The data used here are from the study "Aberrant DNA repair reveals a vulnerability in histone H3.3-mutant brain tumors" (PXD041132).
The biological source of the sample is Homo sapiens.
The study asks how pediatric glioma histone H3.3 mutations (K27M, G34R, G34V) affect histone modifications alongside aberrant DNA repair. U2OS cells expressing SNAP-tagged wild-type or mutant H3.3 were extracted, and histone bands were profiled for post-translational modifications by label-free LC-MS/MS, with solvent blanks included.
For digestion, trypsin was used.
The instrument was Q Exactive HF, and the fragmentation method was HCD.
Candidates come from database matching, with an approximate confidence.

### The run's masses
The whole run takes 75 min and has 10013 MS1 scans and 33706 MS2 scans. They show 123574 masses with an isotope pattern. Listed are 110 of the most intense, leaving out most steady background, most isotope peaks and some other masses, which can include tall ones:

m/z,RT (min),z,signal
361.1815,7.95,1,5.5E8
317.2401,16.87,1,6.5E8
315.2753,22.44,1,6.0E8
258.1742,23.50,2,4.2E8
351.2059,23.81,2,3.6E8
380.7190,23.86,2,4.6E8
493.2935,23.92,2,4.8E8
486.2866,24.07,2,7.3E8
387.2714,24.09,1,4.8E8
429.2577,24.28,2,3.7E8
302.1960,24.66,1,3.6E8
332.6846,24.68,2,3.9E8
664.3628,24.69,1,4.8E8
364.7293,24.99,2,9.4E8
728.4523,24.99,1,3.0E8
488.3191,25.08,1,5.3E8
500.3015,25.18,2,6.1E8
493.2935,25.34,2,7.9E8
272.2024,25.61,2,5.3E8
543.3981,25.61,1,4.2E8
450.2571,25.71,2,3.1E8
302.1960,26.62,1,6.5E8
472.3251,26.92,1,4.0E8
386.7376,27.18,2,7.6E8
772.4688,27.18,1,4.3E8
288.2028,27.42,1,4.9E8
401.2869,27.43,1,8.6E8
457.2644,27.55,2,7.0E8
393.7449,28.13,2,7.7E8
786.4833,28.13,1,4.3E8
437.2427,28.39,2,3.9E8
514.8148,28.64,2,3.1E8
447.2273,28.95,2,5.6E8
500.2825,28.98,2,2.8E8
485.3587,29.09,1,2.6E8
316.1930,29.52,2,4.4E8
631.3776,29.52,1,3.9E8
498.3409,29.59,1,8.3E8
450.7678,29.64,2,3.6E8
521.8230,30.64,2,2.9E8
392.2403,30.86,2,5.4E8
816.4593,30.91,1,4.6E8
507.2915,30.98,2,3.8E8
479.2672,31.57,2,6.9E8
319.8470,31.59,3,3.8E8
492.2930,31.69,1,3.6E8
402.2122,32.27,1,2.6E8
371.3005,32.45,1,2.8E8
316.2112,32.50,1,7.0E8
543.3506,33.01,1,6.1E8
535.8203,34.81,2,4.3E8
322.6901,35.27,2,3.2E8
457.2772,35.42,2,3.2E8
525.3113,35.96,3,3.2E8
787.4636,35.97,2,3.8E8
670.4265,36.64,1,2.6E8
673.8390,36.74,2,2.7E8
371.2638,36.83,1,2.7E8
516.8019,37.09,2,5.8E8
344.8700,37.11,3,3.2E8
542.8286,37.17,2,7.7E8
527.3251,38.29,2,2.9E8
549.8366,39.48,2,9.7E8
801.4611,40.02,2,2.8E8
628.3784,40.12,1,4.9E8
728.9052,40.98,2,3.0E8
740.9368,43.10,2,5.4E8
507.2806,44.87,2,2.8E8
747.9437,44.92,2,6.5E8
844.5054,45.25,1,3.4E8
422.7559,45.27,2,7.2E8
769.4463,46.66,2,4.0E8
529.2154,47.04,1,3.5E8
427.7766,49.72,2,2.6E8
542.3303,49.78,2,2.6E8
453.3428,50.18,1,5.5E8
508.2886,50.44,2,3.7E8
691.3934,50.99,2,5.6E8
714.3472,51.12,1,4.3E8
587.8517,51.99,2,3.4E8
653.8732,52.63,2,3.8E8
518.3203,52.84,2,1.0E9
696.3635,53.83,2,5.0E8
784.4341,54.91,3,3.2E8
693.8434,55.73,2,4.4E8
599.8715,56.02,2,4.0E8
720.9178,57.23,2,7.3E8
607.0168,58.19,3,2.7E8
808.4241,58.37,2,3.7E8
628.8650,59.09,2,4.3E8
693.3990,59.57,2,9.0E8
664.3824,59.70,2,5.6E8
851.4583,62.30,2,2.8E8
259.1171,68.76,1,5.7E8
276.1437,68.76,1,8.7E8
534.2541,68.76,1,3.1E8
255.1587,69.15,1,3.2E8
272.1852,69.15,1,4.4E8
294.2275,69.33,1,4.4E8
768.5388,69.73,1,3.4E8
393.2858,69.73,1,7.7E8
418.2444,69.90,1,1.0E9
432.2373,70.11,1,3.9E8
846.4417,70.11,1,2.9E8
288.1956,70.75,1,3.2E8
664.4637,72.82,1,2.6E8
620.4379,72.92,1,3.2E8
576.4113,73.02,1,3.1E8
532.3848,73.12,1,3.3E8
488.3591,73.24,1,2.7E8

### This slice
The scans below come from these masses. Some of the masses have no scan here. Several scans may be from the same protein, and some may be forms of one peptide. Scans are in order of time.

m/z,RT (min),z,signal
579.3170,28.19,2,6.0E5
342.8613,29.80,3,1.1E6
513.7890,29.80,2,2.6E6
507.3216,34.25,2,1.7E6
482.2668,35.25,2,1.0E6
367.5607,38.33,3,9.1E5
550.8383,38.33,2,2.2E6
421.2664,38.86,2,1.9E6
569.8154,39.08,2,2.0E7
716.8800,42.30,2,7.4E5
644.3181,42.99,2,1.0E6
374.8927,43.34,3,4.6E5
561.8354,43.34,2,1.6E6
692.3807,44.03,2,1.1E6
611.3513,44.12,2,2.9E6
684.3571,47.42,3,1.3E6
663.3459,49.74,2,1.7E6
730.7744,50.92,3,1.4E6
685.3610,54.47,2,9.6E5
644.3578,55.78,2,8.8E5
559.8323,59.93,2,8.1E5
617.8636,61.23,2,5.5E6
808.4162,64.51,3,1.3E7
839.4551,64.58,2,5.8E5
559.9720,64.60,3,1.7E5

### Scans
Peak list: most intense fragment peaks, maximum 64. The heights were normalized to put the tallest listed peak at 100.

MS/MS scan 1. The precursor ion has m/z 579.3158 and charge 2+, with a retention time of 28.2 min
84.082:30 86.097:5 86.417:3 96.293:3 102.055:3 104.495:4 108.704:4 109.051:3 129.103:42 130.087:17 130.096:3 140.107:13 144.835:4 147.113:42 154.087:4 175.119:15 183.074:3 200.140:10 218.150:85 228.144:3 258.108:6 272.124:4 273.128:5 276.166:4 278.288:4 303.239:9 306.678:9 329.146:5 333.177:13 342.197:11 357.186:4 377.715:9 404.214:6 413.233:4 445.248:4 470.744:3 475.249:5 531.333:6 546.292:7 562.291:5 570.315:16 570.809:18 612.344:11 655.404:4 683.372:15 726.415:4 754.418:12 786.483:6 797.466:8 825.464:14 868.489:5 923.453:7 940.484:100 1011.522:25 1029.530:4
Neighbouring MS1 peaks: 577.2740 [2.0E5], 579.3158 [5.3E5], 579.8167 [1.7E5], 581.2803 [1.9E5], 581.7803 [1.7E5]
Proposed peptides:
1. RAEAK[Propionyl]AAADAK (confidence 90%)
Peaks accounted for:
imm K-17: 84.082
imm E: 102.055
y1-18: 129.103
y1-17: 130.087
y1: 147.113
y2-18: 200.140
y2: 218.150
b2: 228.144
AAD internal: 258.108
AEA internal: 272.124
b5^2+: 306.678
AAAD internal: 329.146
y3: 333.177
b6^2+: 342.197
b3: 357.186
b7^2+: 377.715
y4: 404.214
b8^2+: 413.233
b9^2+: 470.744
y5: 475.249
y6: 546.292
parent-18^2+: 570.315
parent-17^2+: 570.809
b5: 612.344
b6: 683.372
b7: 754.418
a8: 797.466
b8: 825.464
b9-17: 923.453
b9: 940.484
b10: 1011.522

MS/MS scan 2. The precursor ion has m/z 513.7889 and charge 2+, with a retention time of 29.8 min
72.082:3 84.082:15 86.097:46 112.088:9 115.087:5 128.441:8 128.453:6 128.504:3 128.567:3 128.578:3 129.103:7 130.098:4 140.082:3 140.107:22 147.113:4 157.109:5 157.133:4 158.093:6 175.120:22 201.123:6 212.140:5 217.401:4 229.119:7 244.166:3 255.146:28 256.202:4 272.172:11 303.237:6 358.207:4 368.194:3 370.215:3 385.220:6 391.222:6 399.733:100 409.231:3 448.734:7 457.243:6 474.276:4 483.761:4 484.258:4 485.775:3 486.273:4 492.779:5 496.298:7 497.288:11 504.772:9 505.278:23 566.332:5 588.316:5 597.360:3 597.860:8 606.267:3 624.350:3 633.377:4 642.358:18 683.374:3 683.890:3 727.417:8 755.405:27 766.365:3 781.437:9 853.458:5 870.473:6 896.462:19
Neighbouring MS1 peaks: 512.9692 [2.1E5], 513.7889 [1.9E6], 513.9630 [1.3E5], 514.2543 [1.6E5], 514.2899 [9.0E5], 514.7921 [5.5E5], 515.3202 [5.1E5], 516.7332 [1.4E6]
Proposed peptides:
1. IDREGK[Propionyl]PR (confidence 90%)
Peaks accounted for:
imm L/I: 86.097
imm R-17: 112.088
y1-18: 157.109
y1-17: 158.093
y1: 175.120
a2: 201.123
b2: 229.119
y2-17: 255.146
y2: 272.172
b3-17: 368.194
b3: 385.220
y6-17^2+: 391.222
y6^2+: 399.733
y7-17^2+: 448.734
y7^2+: 457.243
parent-17^2+: 505.278
y5-18: 624.350
y5: 642.358
b6: 755.405
y6-17: 781.437
y7-17: 896.462

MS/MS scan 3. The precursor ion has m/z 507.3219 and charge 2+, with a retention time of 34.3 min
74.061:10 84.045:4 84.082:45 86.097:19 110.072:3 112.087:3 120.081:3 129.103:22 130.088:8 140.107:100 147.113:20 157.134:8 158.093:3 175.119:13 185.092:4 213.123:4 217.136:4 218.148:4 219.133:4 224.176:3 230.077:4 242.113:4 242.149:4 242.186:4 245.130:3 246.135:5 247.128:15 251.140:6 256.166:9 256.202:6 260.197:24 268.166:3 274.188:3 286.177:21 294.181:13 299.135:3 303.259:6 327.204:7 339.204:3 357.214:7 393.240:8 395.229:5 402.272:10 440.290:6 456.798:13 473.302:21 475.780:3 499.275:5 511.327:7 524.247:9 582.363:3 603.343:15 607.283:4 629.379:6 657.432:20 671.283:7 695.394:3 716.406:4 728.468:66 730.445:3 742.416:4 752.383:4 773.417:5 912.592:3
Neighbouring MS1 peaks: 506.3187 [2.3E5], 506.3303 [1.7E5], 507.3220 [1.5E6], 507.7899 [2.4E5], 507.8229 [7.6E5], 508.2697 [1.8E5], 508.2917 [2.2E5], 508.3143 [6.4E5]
Proposed peptides:
1. TK[Propionyl]AK[Propionyl]QVVK (confidence 90%)
Peaks accounted for:
a1: 74.061
imm Q-17: 84.045
imm K-17: 84.082
y1-18: 129.103
y1-17: 130.088
y1: 147.113
b2-18: 268.166
b2: 286.177
QVV internal: 327.204
b3-18: 339.204
b3: 357.214
K[Propionyl]AK[Propionyl] internal: 440.290
y7^2+: 456.798
K[Propionyl]QVV internal: 511.327
y5: 657.432
y6: 728.468
y7: 912.592

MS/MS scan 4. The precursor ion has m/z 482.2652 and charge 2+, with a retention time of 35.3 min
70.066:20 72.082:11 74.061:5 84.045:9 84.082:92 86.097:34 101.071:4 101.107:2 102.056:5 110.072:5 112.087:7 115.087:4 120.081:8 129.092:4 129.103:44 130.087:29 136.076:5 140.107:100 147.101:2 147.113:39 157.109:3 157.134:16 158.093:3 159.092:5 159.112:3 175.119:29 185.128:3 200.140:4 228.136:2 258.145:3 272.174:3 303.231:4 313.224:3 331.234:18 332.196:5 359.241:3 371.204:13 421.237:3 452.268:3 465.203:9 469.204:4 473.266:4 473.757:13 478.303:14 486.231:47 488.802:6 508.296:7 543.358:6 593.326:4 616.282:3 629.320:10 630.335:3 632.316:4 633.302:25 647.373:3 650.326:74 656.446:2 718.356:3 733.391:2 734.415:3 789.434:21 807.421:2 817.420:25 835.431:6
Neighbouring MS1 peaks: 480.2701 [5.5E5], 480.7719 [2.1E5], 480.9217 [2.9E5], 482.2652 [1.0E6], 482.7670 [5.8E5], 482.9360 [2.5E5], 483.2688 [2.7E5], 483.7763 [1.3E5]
Proposed peptides:
1. RVDDFK[Propionyl]K (confidence 90%)
Peaks accounted for:
imm V: 72.082
imm K-17: 84.082
imm K: 101.107
imm R-17: 112.087
imm F: 120.081
y1-18: 129.103
y1-17: 130.087
y1: 147.113
y2-18: 313.224
y2: 331.234
b3: 371.204
b4-17: 469.204
parent-18^2+: 473.266
parent-17^2+: 473.757
y3: 478.303
b4: 486.231
y4: 593.326
b5: 633.302
y6: 807.421
b6: 817.420

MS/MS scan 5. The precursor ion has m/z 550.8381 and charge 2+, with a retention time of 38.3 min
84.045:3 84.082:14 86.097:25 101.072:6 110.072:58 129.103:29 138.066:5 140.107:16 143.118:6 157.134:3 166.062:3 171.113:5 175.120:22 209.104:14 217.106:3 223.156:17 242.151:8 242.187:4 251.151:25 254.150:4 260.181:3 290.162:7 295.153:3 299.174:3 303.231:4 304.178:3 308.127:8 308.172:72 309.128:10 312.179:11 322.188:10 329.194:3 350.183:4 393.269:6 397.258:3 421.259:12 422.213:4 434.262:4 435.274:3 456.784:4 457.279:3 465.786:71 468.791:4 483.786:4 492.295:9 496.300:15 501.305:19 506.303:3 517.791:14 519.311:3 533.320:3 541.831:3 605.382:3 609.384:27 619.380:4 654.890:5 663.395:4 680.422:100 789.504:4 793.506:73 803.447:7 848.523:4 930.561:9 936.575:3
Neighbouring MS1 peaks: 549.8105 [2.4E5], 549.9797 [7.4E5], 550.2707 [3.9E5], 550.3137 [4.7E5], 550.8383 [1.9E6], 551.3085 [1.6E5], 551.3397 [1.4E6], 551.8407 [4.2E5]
Proposed peptides:
1. VAHLALK[Propionyl]HR (confidence 90%)
Peaks accounted for:
imm L/I: 86.097
imm H: 110.072
a2: 143.118
b2: 171.113
y1: 175.120
AH internal: 209.104
HL-28 internal: 223.156
HL internal: 251.151
b3-18: 290.162
y2-17: 295.153
b3: 308.172
y2: 312.179
K[Propionyl]H internal: 322.188
y6^2+: 397.258
b4: 421.259
LK[Propionyl]H internal: 435.274
y7^2+: 465.786
b5: 492.295
y3: 496.300
y8^2+: 501.305
parent-18^2+: 541.831
b6: 605.382
y4: 609.384
y5-17: 663.395
y5: 680.422
b7: 789.504
y6: 793.506
y7: 930.561

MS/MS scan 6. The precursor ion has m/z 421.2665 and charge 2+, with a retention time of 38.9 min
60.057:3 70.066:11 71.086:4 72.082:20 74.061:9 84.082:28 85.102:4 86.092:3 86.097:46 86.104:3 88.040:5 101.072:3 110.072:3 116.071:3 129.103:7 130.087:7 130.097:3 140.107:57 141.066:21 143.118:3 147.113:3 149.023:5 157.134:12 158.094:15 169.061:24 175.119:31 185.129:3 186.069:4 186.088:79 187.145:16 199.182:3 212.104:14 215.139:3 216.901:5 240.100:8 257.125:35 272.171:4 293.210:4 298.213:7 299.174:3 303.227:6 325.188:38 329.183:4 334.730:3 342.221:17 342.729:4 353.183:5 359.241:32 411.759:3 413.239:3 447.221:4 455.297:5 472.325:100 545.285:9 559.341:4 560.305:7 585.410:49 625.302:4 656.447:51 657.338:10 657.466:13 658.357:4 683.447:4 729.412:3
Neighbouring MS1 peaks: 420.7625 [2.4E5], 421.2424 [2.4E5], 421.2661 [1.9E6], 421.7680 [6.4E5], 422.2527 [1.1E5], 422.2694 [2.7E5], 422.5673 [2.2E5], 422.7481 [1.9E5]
Proposed peptides:
1. ANALIK[Propionyl]R (confidence 90%)
Peaks accounted for:
imm L/I: 86.097
AL-28 internal: 157.134
a2: 158.094
b2-17: 169.061
y1: 175.119
AL internal: 185.129
b2: 186.088
b3-17: 240.100
b3: 257.125
y4^2+: 293.210
IK[Propionyl] internal: 298.213
NAL internal: 299.174
b4-17: 353.183
y2: 359.241
y3-17: 455.297
y3: 472.325
y4: 585.410
y5: 656.447

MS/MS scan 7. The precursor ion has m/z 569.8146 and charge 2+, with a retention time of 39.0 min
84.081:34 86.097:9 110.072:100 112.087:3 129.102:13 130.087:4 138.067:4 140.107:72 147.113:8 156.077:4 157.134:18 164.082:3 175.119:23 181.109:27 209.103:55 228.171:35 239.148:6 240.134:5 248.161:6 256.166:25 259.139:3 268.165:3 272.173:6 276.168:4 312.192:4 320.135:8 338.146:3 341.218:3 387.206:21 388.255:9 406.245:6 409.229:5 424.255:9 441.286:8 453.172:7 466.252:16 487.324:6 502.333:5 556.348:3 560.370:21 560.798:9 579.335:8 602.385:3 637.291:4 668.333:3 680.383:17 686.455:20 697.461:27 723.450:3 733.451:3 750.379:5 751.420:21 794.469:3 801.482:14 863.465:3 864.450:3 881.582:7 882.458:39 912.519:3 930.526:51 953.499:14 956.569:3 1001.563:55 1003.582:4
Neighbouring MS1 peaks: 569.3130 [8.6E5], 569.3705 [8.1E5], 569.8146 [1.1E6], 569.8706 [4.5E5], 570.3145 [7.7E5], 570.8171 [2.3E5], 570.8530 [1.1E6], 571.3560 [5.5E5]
Proposed peptides:
1. AHEK[Propionyl]LDNKK (confidence 50%)
2. AHEKLDNK[Propionyl]K (confidence 25%)
3. other (confidence 25%)
Fragments explained for the first candidate:
imm K-17: 84.081
imm L/I: 86.097
imm H: 110.072
y1-18: 129.102
y1-17: 130.087
y1: 147.113
a2: 181.109
b2: 209.103
b3-18: 320.135
b3: 338.146
b6: 750.379
y6: 801.482
y7-18: 912.519
y7: 930.526

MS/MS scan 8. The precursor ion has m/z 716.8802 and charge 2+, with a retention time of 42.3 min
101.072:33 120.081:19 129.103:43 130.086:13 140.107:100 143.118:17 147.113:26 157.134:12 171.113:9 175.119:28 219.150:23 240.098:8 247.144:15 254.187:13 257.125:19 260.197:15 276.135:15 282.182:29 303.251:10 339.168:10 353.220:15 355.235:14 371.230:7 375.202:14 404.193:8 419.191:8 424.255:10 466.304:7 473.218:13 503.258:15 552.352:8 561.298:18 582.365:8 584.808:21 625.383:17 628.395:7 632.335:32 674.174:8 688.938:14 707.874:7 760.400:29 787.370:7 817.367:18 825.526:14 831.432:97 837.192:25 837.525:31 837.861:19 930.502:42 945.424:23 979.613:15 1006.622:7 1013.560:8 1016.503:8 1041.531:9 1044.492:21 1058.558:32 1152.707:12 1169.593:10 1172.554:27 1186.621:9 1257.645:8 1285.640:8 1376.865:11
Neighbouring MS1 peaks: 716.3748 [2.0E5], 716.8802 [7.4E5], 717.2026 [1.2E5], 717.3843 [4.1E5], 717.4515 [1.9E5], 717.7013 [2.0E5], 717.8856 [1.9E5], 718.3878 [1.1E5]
Proposed peptides:
1. VFQQVAQASK[Propionyl]DR (confidence 90%)
Peaks accounted for:
imm Q: 101.072
imm F: 120.081
y1: 175.119
a2: 219.150
b2: 247.144
b3: 375.202
FQQ internal: 404.193
b4: 503.258
y4: 561.298
y10-18^2+: 584.808
y5: 632.335
parent-18^2+: 707.874
y6: 760.400
y7: 831.432
y8: 930.502
y9-17: 1041.531
y9: 1058.558
y10-17: 1169.593
y10: 1186.621

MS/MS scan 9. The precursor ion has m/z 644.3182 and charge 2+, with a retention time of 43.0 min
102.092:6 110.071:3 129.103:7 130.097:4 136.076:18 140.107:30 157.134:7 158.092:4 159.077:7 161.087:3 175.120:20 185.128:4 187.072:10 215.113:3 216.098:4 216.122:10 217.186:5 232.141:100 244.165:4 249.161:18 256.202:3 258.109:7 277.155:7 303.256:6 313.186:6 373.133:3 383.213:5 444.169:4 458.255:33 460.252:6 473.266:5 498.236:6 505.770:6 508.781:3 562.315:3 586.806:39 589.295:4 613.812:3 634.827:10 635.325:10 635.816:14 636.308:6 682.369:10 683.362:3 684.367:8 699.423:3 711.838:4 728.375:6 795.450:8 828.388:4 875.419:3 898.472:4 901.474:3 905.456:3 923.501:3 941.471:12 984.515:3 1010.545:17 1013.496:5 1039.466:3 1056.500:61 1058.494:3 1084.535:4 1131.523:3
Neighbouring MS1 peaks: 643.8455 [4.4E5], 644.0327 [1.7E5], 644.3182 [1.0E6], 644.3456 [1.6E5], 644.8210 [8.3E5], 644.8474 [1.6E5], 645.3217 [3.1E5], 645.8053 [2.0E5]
Proposed peptides:
1. DAADAVRELDGR (confidence 99%)
Peaks accounted for:
y1-17: 158.092
a2: 159.077
y1: 175.120
b2: 187.072
y2-17: 215.113
y2: 232.141
b3: 258.109
b4: 373.133
b5: 444.169
y8^2+: 458.255
y4: 460.252
y11^2+: 586.806
y5: 589.295
y6-17: 728.375
b8: 828.388
y8-17: 898.472
b9: 941.471
y9-17: 1013.496
b10-17: 1039.466
b10: 1056.500
y10-17: 1084.535

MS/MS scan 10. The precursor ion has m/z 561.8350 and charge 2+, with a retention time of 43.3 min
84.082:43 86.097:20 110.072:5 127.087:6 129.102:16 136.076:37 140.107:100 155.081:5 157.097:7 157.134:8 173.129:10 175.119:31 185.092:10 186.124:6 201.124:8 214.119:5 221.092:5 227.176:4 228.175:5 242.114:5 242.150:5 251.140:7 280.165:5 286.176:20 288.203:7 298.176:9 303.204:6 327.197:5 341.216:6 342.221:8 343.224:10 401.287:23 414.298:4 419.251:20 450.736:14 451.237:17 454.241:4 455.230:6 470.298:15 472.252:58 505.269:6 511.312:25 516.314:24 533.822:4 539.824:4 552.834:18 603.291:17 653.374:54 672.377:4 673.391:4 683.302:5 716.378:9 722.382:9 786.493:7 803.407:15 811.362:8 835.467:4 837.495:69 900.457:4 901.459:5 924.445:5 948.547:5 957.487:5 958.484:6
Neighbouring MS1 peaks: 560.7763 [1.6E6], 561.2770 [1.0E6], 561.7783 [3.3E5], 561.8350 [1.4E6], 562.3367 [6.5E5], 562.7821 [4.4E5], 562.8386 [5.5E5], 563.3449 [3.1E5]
Proposed peptides:
1. TK[Propionyl]K[Propionyl]HDLLR (confidence 90%)
Peaks accounted for:
imm L/I: 86.097
imm H: 110.072
y1: 175.119
b2: 286.176
y2: 288.203
y3: 401.287
y6^2+: 419.251
b3: 470.298
y7^2+: 511.312
y4: 516.314
parent-18^2+: 552.834
y5: 653.374
b5: 722.382
b6: 835.467
y6: 837.495
b7: 948.547

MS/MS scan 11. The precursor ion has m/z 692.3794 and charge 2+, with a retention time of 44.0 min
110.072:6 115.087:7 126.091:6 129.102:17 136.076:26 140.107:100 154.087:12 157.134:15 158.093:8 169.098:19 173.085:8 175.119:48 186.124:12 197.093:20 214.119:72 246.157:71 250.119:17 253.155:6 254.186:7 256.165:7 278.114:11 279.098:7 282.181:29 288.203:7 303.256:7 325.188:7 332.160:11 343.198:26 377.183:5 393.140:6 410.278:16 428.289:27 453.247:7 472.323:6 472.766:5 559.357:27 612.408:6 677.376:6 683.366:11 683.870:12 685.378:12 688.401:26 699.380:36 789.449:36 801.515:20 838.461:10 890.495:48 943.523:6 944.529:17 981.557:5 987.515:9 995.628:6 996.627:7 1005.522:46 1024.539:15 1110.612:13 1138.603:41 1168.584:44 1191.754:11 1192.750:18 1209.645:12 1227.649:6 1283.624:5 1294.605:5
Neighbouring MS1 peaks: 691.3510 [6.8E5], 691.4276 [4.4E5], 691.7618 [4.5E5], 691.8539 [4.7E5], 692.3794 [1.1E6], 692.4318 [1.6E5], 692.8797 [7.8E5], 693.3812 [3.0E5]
Proposed peptides:
1. SAK[Propionyl]WRPGGIEAR (confidence 40%)
2. other (confidence 60%)
Peaks accounted for:
y1-17: 158.093
y1: 175.119
y2: 246.157
b3-18: 325.188
b3: 343.198
parent-17^2+: 683.870
b5: 685.378
y7: 699.380
y8-17: 838.461
y9-17: 1024.539
a10: 1110.612
b10: 1138.603
b11: 1209.645

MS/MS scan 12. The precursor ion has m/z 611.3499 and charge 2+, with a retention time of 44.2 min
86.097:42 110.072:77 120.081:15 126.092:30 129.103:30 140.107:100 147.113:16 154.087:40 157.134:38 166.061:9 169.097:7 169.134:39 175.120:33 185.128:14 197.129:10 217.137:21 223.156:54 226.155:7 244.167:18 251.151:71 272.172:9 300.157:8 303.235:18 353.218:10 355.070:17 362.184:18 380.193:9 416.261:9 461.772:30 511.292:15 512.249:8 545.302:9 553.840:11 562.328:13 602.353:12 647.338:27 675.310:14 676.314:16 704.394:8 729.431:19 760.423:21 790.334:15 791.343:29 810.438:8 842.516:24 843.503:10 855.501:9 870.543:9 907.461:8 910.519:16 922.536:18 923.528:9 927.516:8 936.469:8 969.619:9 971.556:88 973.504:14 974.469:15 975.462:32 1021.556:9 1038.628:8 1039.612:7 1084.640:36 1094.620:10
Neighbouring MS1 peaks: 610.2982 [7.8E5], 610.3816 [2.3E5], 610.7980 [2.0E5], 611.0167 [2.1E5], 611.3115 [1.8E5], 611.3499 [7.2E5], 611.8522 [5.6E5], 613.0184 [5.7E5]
Proposed peptides:
1. HLELK[Propionyl]EK[Propionyl]GR (confidence 90%)
Peaks accounted for:
imm L/I: 86.097
imm H: 110.072
y1: 175.120
a2: 223.156
b2: 251.151
b3-18: 362.184
b3: 380.193
y3: 416.261
y4: 545.302
parent-18^2+: 602.353
y5: 729.431
y6: 842.516
y7: 971.556
y8: 1084.640

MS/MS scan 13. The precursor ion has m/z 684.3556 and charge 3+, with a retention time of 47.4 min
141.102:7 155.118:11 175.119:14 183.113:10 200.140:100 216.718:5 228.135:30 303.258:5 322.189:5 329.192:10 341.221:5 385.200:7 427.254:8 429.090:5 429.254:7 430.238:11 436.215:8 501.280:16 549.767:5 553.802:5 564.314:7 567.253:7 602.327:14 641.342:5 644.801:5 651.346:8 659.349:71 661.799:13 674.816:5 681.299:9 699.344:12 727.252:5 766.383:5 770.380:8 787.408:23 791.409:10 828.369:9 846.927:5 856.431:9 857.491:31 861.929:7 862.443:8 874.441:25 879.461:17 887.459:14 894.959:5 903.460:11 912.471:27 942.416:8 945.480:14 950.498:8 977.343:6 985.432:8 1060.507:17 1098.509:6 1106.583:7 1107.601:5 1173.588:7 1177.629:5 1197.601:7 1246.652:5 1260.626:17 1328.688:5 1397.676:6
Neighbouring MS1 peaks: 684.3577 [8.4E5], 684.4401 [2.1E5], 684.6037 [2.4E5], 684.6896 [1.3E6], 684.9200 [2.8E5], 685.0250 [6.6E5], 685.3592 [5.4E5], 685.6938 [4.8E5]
Proposed peptides:
1. NILEK[Propionyl]HSLDASQGTATGPR (confidence 90%)
Peaks accounted for:
y1: 175.119
a2: 200.140
b2: 228.135
K[Propionyl]H internal: 322.189
y3: 329.192
b3: 341.221
y8-18^2+: 385.200
LEK[Propionyl] internal: 427.254
y4: 430.238
y5: 501.280
b9^2+: 553.802
LEK[Propionyl]H internal: 564.314
y6: 602.327
y7-18: 641.342
y7: 659.349
y14^2+: 699.344
y8-17: 770.380
y8: 787.408
y15^2+: 791.409
y16-18^2+: 846.927
y9-18: 856.431
b16^2+: 861.929
y9: 874.441
y17-18^2+: 903.460
y17^2+: 912.471
y10: 945.480
y11: 1060.507
b9: 1106.583
y12: 1173.588
b10: 1177.629
b11-18: 1246.652
y13: 1260.626
y14: 1397.676

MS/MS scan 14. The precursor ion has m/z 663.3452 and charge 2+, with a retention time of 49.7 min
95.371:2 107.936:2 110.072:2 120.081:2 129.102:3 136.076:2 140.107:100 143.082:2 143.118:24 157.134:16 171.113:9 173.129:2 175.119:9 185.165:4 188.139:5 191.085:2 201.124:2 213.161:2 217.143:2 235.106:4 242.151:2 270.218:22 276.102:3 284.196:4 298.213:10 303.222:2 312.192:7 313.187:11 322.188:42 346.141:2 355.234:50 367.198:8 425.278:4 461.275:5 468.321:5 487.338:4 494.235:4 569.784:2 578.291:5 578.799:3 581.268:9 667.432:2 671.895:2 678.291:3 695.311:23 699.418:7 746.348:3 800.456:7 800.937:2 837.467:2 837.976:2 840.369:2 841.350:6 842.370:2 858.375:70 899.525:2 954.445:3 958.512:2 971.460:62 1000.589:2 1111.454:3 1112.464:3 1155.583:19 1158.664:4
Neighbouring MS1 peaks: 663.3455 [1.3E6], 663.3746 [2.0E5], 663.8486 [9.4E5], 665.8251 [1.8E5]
Proposed peptides:
1. AVK[Propionyl]LYNSGDFR (confidence 90%)
Peaks accounted for:
imm F: 120.081
imm Y: 136.076
a2: 143.118
b2: 171.113
y1: 175.119
K[Propionyl]L-28 internal: 270.218
VK[Propionyl] internal: 284.196
K[Propionyl]L internal: 298.213
y2: 322.188
b3: 355.234
K[Propionyl]LY internal: 461.275
b4: 468.321
y4: 494.235
y9-17^2+: 569.784
y9^2+: 578.291
y5: 581.268
y6-17: 678.291
y6: 695.311
y7-18: 840.369
y7-17: 841.350
y7: 858.375
y8: 971.460
y9: 1155.583

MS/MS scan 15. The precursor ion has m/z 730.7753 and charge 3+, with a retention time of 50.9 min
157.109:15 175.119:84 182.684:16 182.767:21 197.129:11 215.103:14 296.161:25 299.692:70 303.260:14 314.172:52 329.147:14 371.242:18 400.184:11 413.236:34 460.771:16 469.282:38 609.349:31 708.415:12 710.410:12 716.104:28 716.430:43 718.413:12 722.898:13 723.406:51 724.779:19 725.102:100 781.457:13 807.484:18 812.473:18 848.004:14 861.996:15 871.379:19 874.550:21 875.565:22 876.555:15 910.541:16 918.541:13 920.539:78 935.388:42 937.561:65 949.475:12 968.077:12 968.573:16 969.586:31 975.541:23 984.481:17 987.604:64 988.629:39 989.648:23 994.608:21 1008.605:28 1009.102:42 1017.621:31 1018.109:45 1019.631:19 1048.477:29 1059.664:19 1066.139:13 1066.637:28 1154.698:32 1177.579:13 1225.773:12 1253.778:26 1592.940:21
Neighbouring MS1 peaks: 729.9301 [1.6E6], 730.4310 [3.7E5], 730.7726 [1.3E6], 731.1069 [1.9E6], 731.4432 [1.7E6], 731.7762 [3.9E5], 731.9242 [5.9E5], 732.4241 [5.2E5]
Proposed peptides:
1. RVVLVTSGGTK[Propionyl]VPLEARPVR (confidence 85%)
2. other (confidence 15%)
Peaks accounted for:
y1-18: 157.109
y1: 175.119
VP internal: 197.129
LEA-18 internal: 296.161
y5^2+: 299.692
LEA internal: 314.172
y3: 371.242
y8-17^2+: 460.771
y8^2+: 469.282
y13^2+: 718.413
parent-18^3+: 724.779
parent-17^3+: 725.102
y15^2+: 812.473
y16^2+: 861.996
b17^2+: 910.541
y17^2+: 918.541
y8-17: 920.539
y8: 937.561
y18^2+: 968.077
y18^2+ 13C: 968.573
b19^2+: 1008.605
y19-17^2+: 1009.102
y19^2+: 1017.621
b11: 1154.698
a12: 1225.773
b12: 1253.778
b15: 1592.940

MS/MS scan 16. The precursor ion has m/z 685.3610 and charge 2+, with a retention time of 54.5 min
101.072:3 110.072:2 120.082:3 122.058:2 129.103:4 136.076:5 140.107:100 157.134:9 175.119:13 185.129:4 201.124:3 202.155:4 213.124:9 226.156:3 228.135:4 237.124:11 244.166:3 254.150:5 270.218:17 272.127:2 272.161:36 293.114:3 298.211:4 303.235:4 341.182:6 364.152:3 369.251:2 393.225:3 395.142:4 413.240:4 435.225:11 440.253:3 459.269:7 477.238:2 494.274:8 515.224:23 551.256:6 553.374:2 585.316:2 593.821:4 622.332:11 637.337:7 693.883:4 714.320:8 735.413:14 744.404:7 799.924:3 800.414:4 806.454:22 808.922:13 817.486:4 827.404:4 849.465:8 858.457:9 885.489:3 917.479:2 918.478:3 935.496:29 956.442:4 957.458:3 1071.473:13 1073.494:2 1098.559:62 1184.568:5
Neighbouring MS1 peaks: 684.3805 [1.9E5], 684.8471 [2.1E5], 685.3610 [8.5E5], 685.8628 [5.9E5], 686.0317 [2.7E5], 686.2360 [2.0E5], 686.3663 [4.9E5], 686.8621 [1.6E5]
Proposed peptides:
1. SK[Propionyl]YEALQTFAR (confidence 90%)
Peaks accounted for:
imm Q: 101.072
imm F: 120.082
imm Y: 136.076
y1: 175.119
a2: 244.166
b2-18: 254.150
b2: 272.161
YEA internal: 364.152
y3: 393.225
b3: 435.225
K[Propionyl]YE internal: 477.238
y4: 494.274
y5: 622.332
y6: 735.413
y7: 806.454
y8-18: 917.479
y8-17: 918.478
y8: 935.496
y9: 1098.559

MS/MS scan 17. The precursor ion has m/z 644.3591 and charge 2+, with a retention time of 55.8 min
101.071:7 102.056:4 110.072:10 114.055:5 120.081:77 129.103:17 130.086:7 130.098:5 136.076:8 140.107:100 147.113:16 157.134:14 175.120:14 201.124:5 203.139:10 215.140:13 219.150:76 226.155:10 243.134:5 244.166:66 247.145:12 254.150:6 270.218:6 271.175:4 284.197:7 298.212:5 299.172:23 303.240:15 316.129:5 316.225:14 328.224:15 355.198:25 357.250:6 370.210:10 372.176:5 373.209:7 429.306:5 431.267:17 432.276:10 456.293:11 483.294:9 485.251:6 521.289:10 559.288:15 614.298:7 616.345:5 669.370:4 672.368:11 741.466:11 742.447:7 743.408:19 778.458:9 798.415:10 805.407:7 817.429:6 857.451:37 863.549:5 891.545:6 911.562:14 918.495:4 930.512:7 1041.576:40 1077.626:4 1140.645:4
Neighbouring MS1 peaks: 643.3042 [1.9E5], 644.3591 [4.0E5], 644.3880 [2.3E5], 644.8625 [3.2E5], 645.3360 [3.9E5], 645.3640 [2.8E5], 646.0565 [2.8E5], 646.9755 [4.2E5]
Proposed peptides:
1. FVK[Propionyl]NALWEPK (confidence 90%)
Peaks accounted for:
imm E: 102.056
imm F: 120.081
y1-18: 129.103
y1-17: 130.086
y1: 147.113
a2: 219.150
y2-18: 226.155
y2: 244.166
b2: 247.145
K[Propionyl]N-28 internal: 271.175
VK[Propionyl] internal: 284.197
K[Propionyl]N internal: 299.172
WE internal: 316.129
y3-18: 355.198
K[Propionyl]NA internal: 370.210
y3: 373.209
b3: 431.267
K[Propionyl]NAL internal: 483.294
NALW internal: 485.251
y8^2+: 521.289
y4: 559.288
b5: 616.345
y5: 672.368
y6: 743.408
y7: 857.451
y8: 1041.576
y9: 1140.645

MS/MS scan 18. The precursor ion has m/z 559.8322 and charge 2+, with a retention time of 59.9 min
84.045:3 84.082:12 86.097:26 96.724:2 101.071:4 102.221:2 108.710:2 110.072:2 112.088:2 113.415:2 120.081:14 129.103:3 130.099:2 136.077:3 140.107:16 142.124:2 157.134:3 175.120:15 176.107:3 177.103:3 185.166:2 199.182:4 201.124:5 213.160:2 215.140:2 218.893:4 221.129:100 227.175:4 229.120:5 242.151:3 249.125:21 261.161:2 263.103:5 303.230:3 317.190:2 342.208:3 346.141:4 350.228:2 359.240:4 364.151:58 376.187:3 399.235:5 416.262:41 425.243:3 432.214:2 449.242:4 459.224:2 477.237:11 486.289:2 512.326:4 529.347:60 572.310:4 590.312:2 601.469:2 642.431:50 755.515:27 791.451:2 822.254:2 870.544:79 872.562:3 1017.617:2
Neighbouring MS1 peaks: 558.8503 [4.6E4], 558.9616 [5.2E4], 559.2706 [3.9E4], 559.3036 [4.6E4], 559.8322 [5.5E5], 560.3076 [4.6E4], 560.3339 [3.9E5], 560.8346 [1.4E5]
Proposed peptides:
1. TFDLLIGK[Propionyl]R (confidence 90%)
Peaks accounted for:
imm L/I: 86.097
imm R-17: 112.088
imm F: 120.081
y1: 175.120
LL-28 internal: 199.182
DL-28 internal: 201.124
a2: 221.129
LL internal: 227.175
DL internal: 229.120
GK[Propionyl] internal: 242.151
b2: 249.125
FD internal: 263.103
b3-18: 346.141
y2: 359.240
b3: 364.151
FDL internal: 376.187
y3-17: 399.235
y3: 416.262
a4: 449.242
b4-18: 459.224
b4: 477.237
y4-17: 512.326
y4: 529.347
b5-18: 572.310
y5: 642.431
y6: 755.515
y7: 870.544
y8: 1017.617

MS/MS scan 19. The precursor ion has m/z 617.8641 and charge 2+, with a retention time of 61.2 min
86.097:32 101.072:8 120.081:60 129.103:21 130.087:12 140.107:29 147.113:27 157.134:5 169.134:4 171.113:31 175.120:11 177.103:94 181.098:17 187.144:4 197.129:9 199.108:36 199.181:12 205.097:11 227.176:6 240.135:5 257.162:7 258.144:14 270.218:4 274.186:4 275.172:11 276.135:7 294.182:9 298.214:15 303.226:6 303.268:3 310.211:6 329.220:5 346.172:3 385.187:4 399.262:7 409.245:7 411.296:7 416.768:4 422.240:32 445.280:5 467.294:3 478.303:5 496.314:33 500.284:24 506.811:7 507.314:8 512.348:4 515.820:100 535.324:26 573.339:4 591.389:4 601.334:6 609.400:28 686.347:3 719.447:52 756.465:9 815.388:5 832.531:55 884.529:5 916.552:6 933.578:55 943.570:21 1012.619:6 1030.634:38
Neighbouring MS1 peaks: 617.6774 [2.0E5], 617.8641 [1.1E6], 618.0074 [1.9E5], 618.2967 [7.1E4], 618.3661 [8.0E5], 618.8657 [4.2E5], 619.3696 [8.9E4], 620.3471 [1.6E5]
Proposed peptides:
1. GFPTIK[Propionyl]IFQK (confidence 90%)
Peaks accounted for:
imm L/I: 86.097
imm Q: 101.072
imm F: 120.081
y1-18: 129.103
y1-17: 130.087
y1: 147.113
PT-28 internal: 171.113
a2: 177.103
PT-18 internal: 181.098
PT internal: 199.108
b2: 205.097
y2-18: 257.162
y2-17: 258.144
IK[Propionyl]-28 internal: 270.218
y2: 275.172
FQ internal: 276.135
IK[Propionyl] internal: 298.214
b4-18: 385.187
TIK[Propionyl] internal: 399.262
IK[Propionyl]I internal: 411.296
y6^2+: 416.768
y3: 422.240
K[Propionyl]IF internal: 445.280
y7^2+: 467.294
PTIK[Propionyl] internal: 496.314
y8-18^2+: 506.811
y8-18^2+ 13C: 507.314
TIK[Propionyl]I internal: 512.348
y8^2+: 515.820
y4: 535.324
K[Propionyl]IFQ internal: 573.339
PTIK[Propionyl]I internal: 609.400
y5: 719.447
PTIK[Propionyl]IF internal: 756.465
y6: 832.531
y7-17: 916.552
y7: 933.578
y8-18: 1012.619
y8: 1030.634

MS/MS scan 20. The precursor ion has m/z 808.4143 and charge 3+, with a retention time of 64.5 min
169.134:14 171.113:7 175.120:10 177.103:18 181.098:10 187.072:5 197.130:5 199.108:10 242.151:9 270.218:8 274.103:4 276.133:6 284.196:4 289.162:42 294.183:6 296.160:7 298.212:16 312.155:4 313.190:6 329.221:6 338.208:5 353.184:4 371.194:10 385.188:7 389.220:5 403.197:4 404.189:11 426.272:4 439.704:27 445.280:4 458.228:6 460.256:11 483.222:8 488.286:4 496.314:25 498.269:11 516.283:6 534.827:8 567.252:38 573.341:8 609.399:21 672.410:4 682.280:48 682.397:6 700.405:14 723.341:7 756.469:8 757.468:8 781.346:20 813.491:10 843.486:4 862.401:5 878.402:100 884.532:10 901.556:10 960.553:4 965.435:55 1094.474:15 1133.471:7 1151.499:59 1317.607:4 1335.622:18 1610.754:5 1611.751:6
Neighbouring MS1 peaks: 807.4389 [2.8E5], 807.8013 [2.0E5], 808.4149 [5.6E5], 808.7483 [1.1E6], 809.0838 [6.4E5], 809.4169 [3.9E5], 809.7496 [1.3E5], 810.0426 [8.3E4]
Proposed peptides:
1. GFPTIK[Propionyl]IFQK[Propionyl]GESPVDYDGGR (confidence 90%)
Peaks accounted for:
PV-28 internal: 169.134
PT-28 internal: 171.113
y1: 175.120
a2: 177.103
PT-18 internal: 181.098
GE internal: 187.072
PV internal: 197.130
PT internal: 199.108
K[Propionyl]G internal: 242.151
IK[Propionyl]-28 internal: 270.218
GES internal: 274.103
FQ internal: 276.133
y3: 289.162
IK[Propionyl] internal: 298.212
PVD internal: 312.155
QK[Propionyl] internal: 313.190
K[Propionyl]GE-18 internal: 353.184
K[Propionyl]GE internal: 371.194
b4-18: 385.188
IFQ internal: 389.220
b4: 403.197
y4: 404.189
y8^2+: 439.704
K[Propionyl]IF internal: 445.280
K[Propionyl]GES internal: 458.228
FQK[Propionyl] internal: 460.256
y9^2+: 483.222
a5: 488.286
PTIK[Propionyl] internal: 496.314
b5-18: 498.269
b5: 516.283
y5: 567.252
K[Propionyl]IFQ internal: 573.341
PTIK[Propionyl]I internal: 609.399
a6: 672.410
y6: 682.280
b6-18: 682.397
b6: 700.405
y13-18^2+: 723.341
PTIK[Propionyl]IF internal: 756.469
y7: 781.346
b7: 813.491
y8: 878.402
b8: 960.553
y9: 965.435
y10: 1094.474
y11: 1151.499
y12-18: 1317.607
y12: 1335.622
y14: 1610.754
y14 13C: 1611.751

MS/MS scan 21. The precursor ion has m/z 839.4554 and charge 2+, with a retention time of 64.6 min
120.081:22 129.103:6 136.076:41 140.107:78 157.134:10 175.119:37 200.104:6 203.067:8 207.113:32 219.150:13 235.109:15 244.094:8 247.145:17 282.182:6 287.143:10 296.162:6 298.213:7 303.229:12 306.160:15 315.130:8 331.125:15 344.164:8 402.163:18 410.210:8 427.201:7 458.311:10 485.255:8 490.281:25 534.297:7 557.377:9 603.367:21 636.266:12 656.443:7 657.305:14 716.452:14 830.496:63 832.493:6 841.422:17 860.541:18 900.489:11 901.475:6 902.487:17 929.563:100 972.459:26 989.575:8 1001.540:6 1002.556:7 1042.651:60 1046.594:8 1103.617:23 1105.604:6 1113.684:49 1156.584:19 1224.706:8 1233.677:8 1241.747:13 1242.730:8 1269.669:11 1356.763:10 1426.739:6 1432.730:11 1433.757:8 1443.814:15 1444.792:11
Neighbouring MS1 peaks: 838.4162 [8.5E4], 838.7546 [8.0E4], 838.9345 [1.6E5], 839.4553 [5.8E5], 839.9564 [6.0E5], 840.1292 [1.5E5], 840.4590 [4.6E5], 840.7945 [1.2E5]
Proposed peptides:
1. AYSDQAIVNLLK[Propionyl]MR (confidence 90%)
Peaks accounted for:
imm Y: 136.076
y1: 175.119
QA internal: 200.104
SD internal: 203.067
a2: 207.113
b2: 235.109
DQ internal: 244.094
LK[Propionyl] internal: 298.213
y2: 306.160
DQA internal: 315.130
SDQ internal: 331.125
SDQA internal: 402.163
y3: 490.281
y4: 603.367
b6: 636.266
y5: 716.452
y6: 830.496
y7: 929.563
y8: 1042.651
y9: 1113.684
y10-17: 1224.706
y10: 1241.747
y11: 1356.763
y12: 1443.814

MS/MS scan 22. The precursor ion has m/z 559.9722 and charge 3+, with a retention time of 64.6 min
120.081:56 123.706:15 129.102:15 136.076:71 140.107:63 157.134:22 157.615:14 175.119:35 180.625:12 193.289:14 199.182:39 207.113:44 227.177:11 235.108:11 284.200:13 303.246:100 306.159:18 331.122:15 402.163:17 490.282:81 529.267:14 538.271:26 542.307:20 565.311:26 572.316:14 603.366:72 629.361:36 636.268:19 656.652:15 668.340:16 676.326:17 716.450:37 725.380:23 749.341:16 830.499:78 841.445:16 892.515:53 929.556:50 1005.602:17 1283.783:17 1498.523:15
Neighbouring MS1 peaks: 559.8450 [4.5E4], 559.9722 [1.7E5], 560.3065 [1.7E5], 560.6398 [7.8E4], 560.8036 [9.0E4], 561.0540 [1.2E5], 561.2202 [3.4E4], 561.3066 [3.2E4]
Same neutral mass as scan 21, in a different charge state and at about the same time. The peaks in common include scan 21's b6, y1, y2, y3, y4, y5, y6 and y7.
Proposed peptides:
1. AYSDQAIVNLLK[Propionyl]MR (confidence 90%)
Peaks accounted for:
imm Y: 136.076
y1: 175.119
LL-28 internal: 199.182
a2: 207.113
LL internal: 227.177
b2: 235.108
AIV internal: 284.200
y2: 306.159
SDQA internal: 402.163
y3: 490.282
y4: 603.366
b6: 636.268
y5: 716.450
b7: 749.341
y6: 830.499
y7: 929.556

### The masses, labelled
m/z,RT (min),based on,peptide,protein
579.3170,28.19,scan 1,RAEAK[Propionyl]AAADAK,CCDC124
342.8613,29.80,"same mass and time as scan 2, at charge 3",IDREGK[Propionyl]PR,RPS12
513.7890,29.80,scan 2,IDREGK[Propionyl]PR,RPS12
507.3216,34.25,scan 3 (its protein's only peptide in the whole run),TK[Propionyl]AK[Propionyl]QVVK,FMN2 (rests on one peptide)
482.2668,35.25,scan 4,RVDDFK[Propionyl]K,CAVIN1
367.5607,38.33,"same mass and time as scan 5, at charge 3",VAHLALK[Propionyl]HR,PSMD4 (or a close relative)
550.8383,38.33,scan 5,VAHLALK[Propionyl]HR,PSMD4 (or a close relative)
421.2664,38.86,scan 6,ANALIK[Propionyl]R,TOMM70
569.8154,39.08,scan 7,AHEK[Propionyl]LDNKK (uncertain),"TOMM70, if the peptide is right"
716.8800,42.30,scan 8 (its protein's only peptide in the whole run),VFQQVAQASK[Propionyl]DR,SERPINE1 (rests on one peptide)
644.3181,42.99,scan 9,DAADAVRELDGR,SRSF3
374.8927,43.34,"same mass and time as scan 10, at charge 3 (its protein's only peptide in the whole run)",TK[Propionyl]K[Propionyl]HDLLR,TADA3 (rests on one peptide)
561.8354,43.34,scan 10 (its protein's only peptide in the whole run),TK[Propionyl]K[Propionyl]HDLLR,TADA3 (rests on one peptide)
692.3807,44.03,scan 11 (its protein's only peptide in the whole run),SAK[Propionyl]WRPGGIEAR (only a guess),"CCDC59, if the peptide is right (rests on one peptide)"
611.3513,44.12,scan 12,HLELK[Propionyl]EK[Propionyl]GR,NAA10
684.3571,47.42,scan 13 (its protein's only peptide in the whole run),NILEK[Propionyl]HSLDASQGTATGPR,PDHX (rests on one peptide)
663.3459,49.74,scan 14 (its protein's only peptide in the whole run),AVK[Propionyl]LYNSGDFR,P3H4 (rests on one peptide)
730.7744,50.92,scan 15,RVVLVTSGGTK[Propionyl]VPLEARPVR,PPCS
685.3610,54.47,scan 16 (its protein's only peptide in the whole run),SK[Propionyl]YEALQTFAR,MAFG (or a close relative) (rests on one peptide)
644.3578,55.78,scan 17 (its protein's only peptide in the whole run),FVK[Propionyl]NALWEPK,C1D (rests on one peptide)
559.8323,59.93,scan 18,TFDLLIGK[Propionyl]R,ARG2
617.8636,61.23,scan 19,GFPTIK[Propionyl]IFQK,PDIA6
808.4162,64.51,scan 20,GFPTIK[Propionyl]IFQK[Propionyl]GESPVDYDGGR,PDIA6
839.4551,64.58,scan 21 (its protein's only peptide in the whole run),AYSDQAIVNLLK[Propionyl]MR,GCN1 (rests on one peptide)
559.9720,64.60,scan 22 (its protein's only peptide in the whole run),AYSDQAIVNLLK[Propionyl]MR,GCN1 (rests on one peptide)

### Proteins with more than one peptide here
- Scans 19 and 20: 2 peptides of Protein disulfide-isomerase A6 (PDIA6, Q15084). These scans cover residues 236-256 of its 440 residues.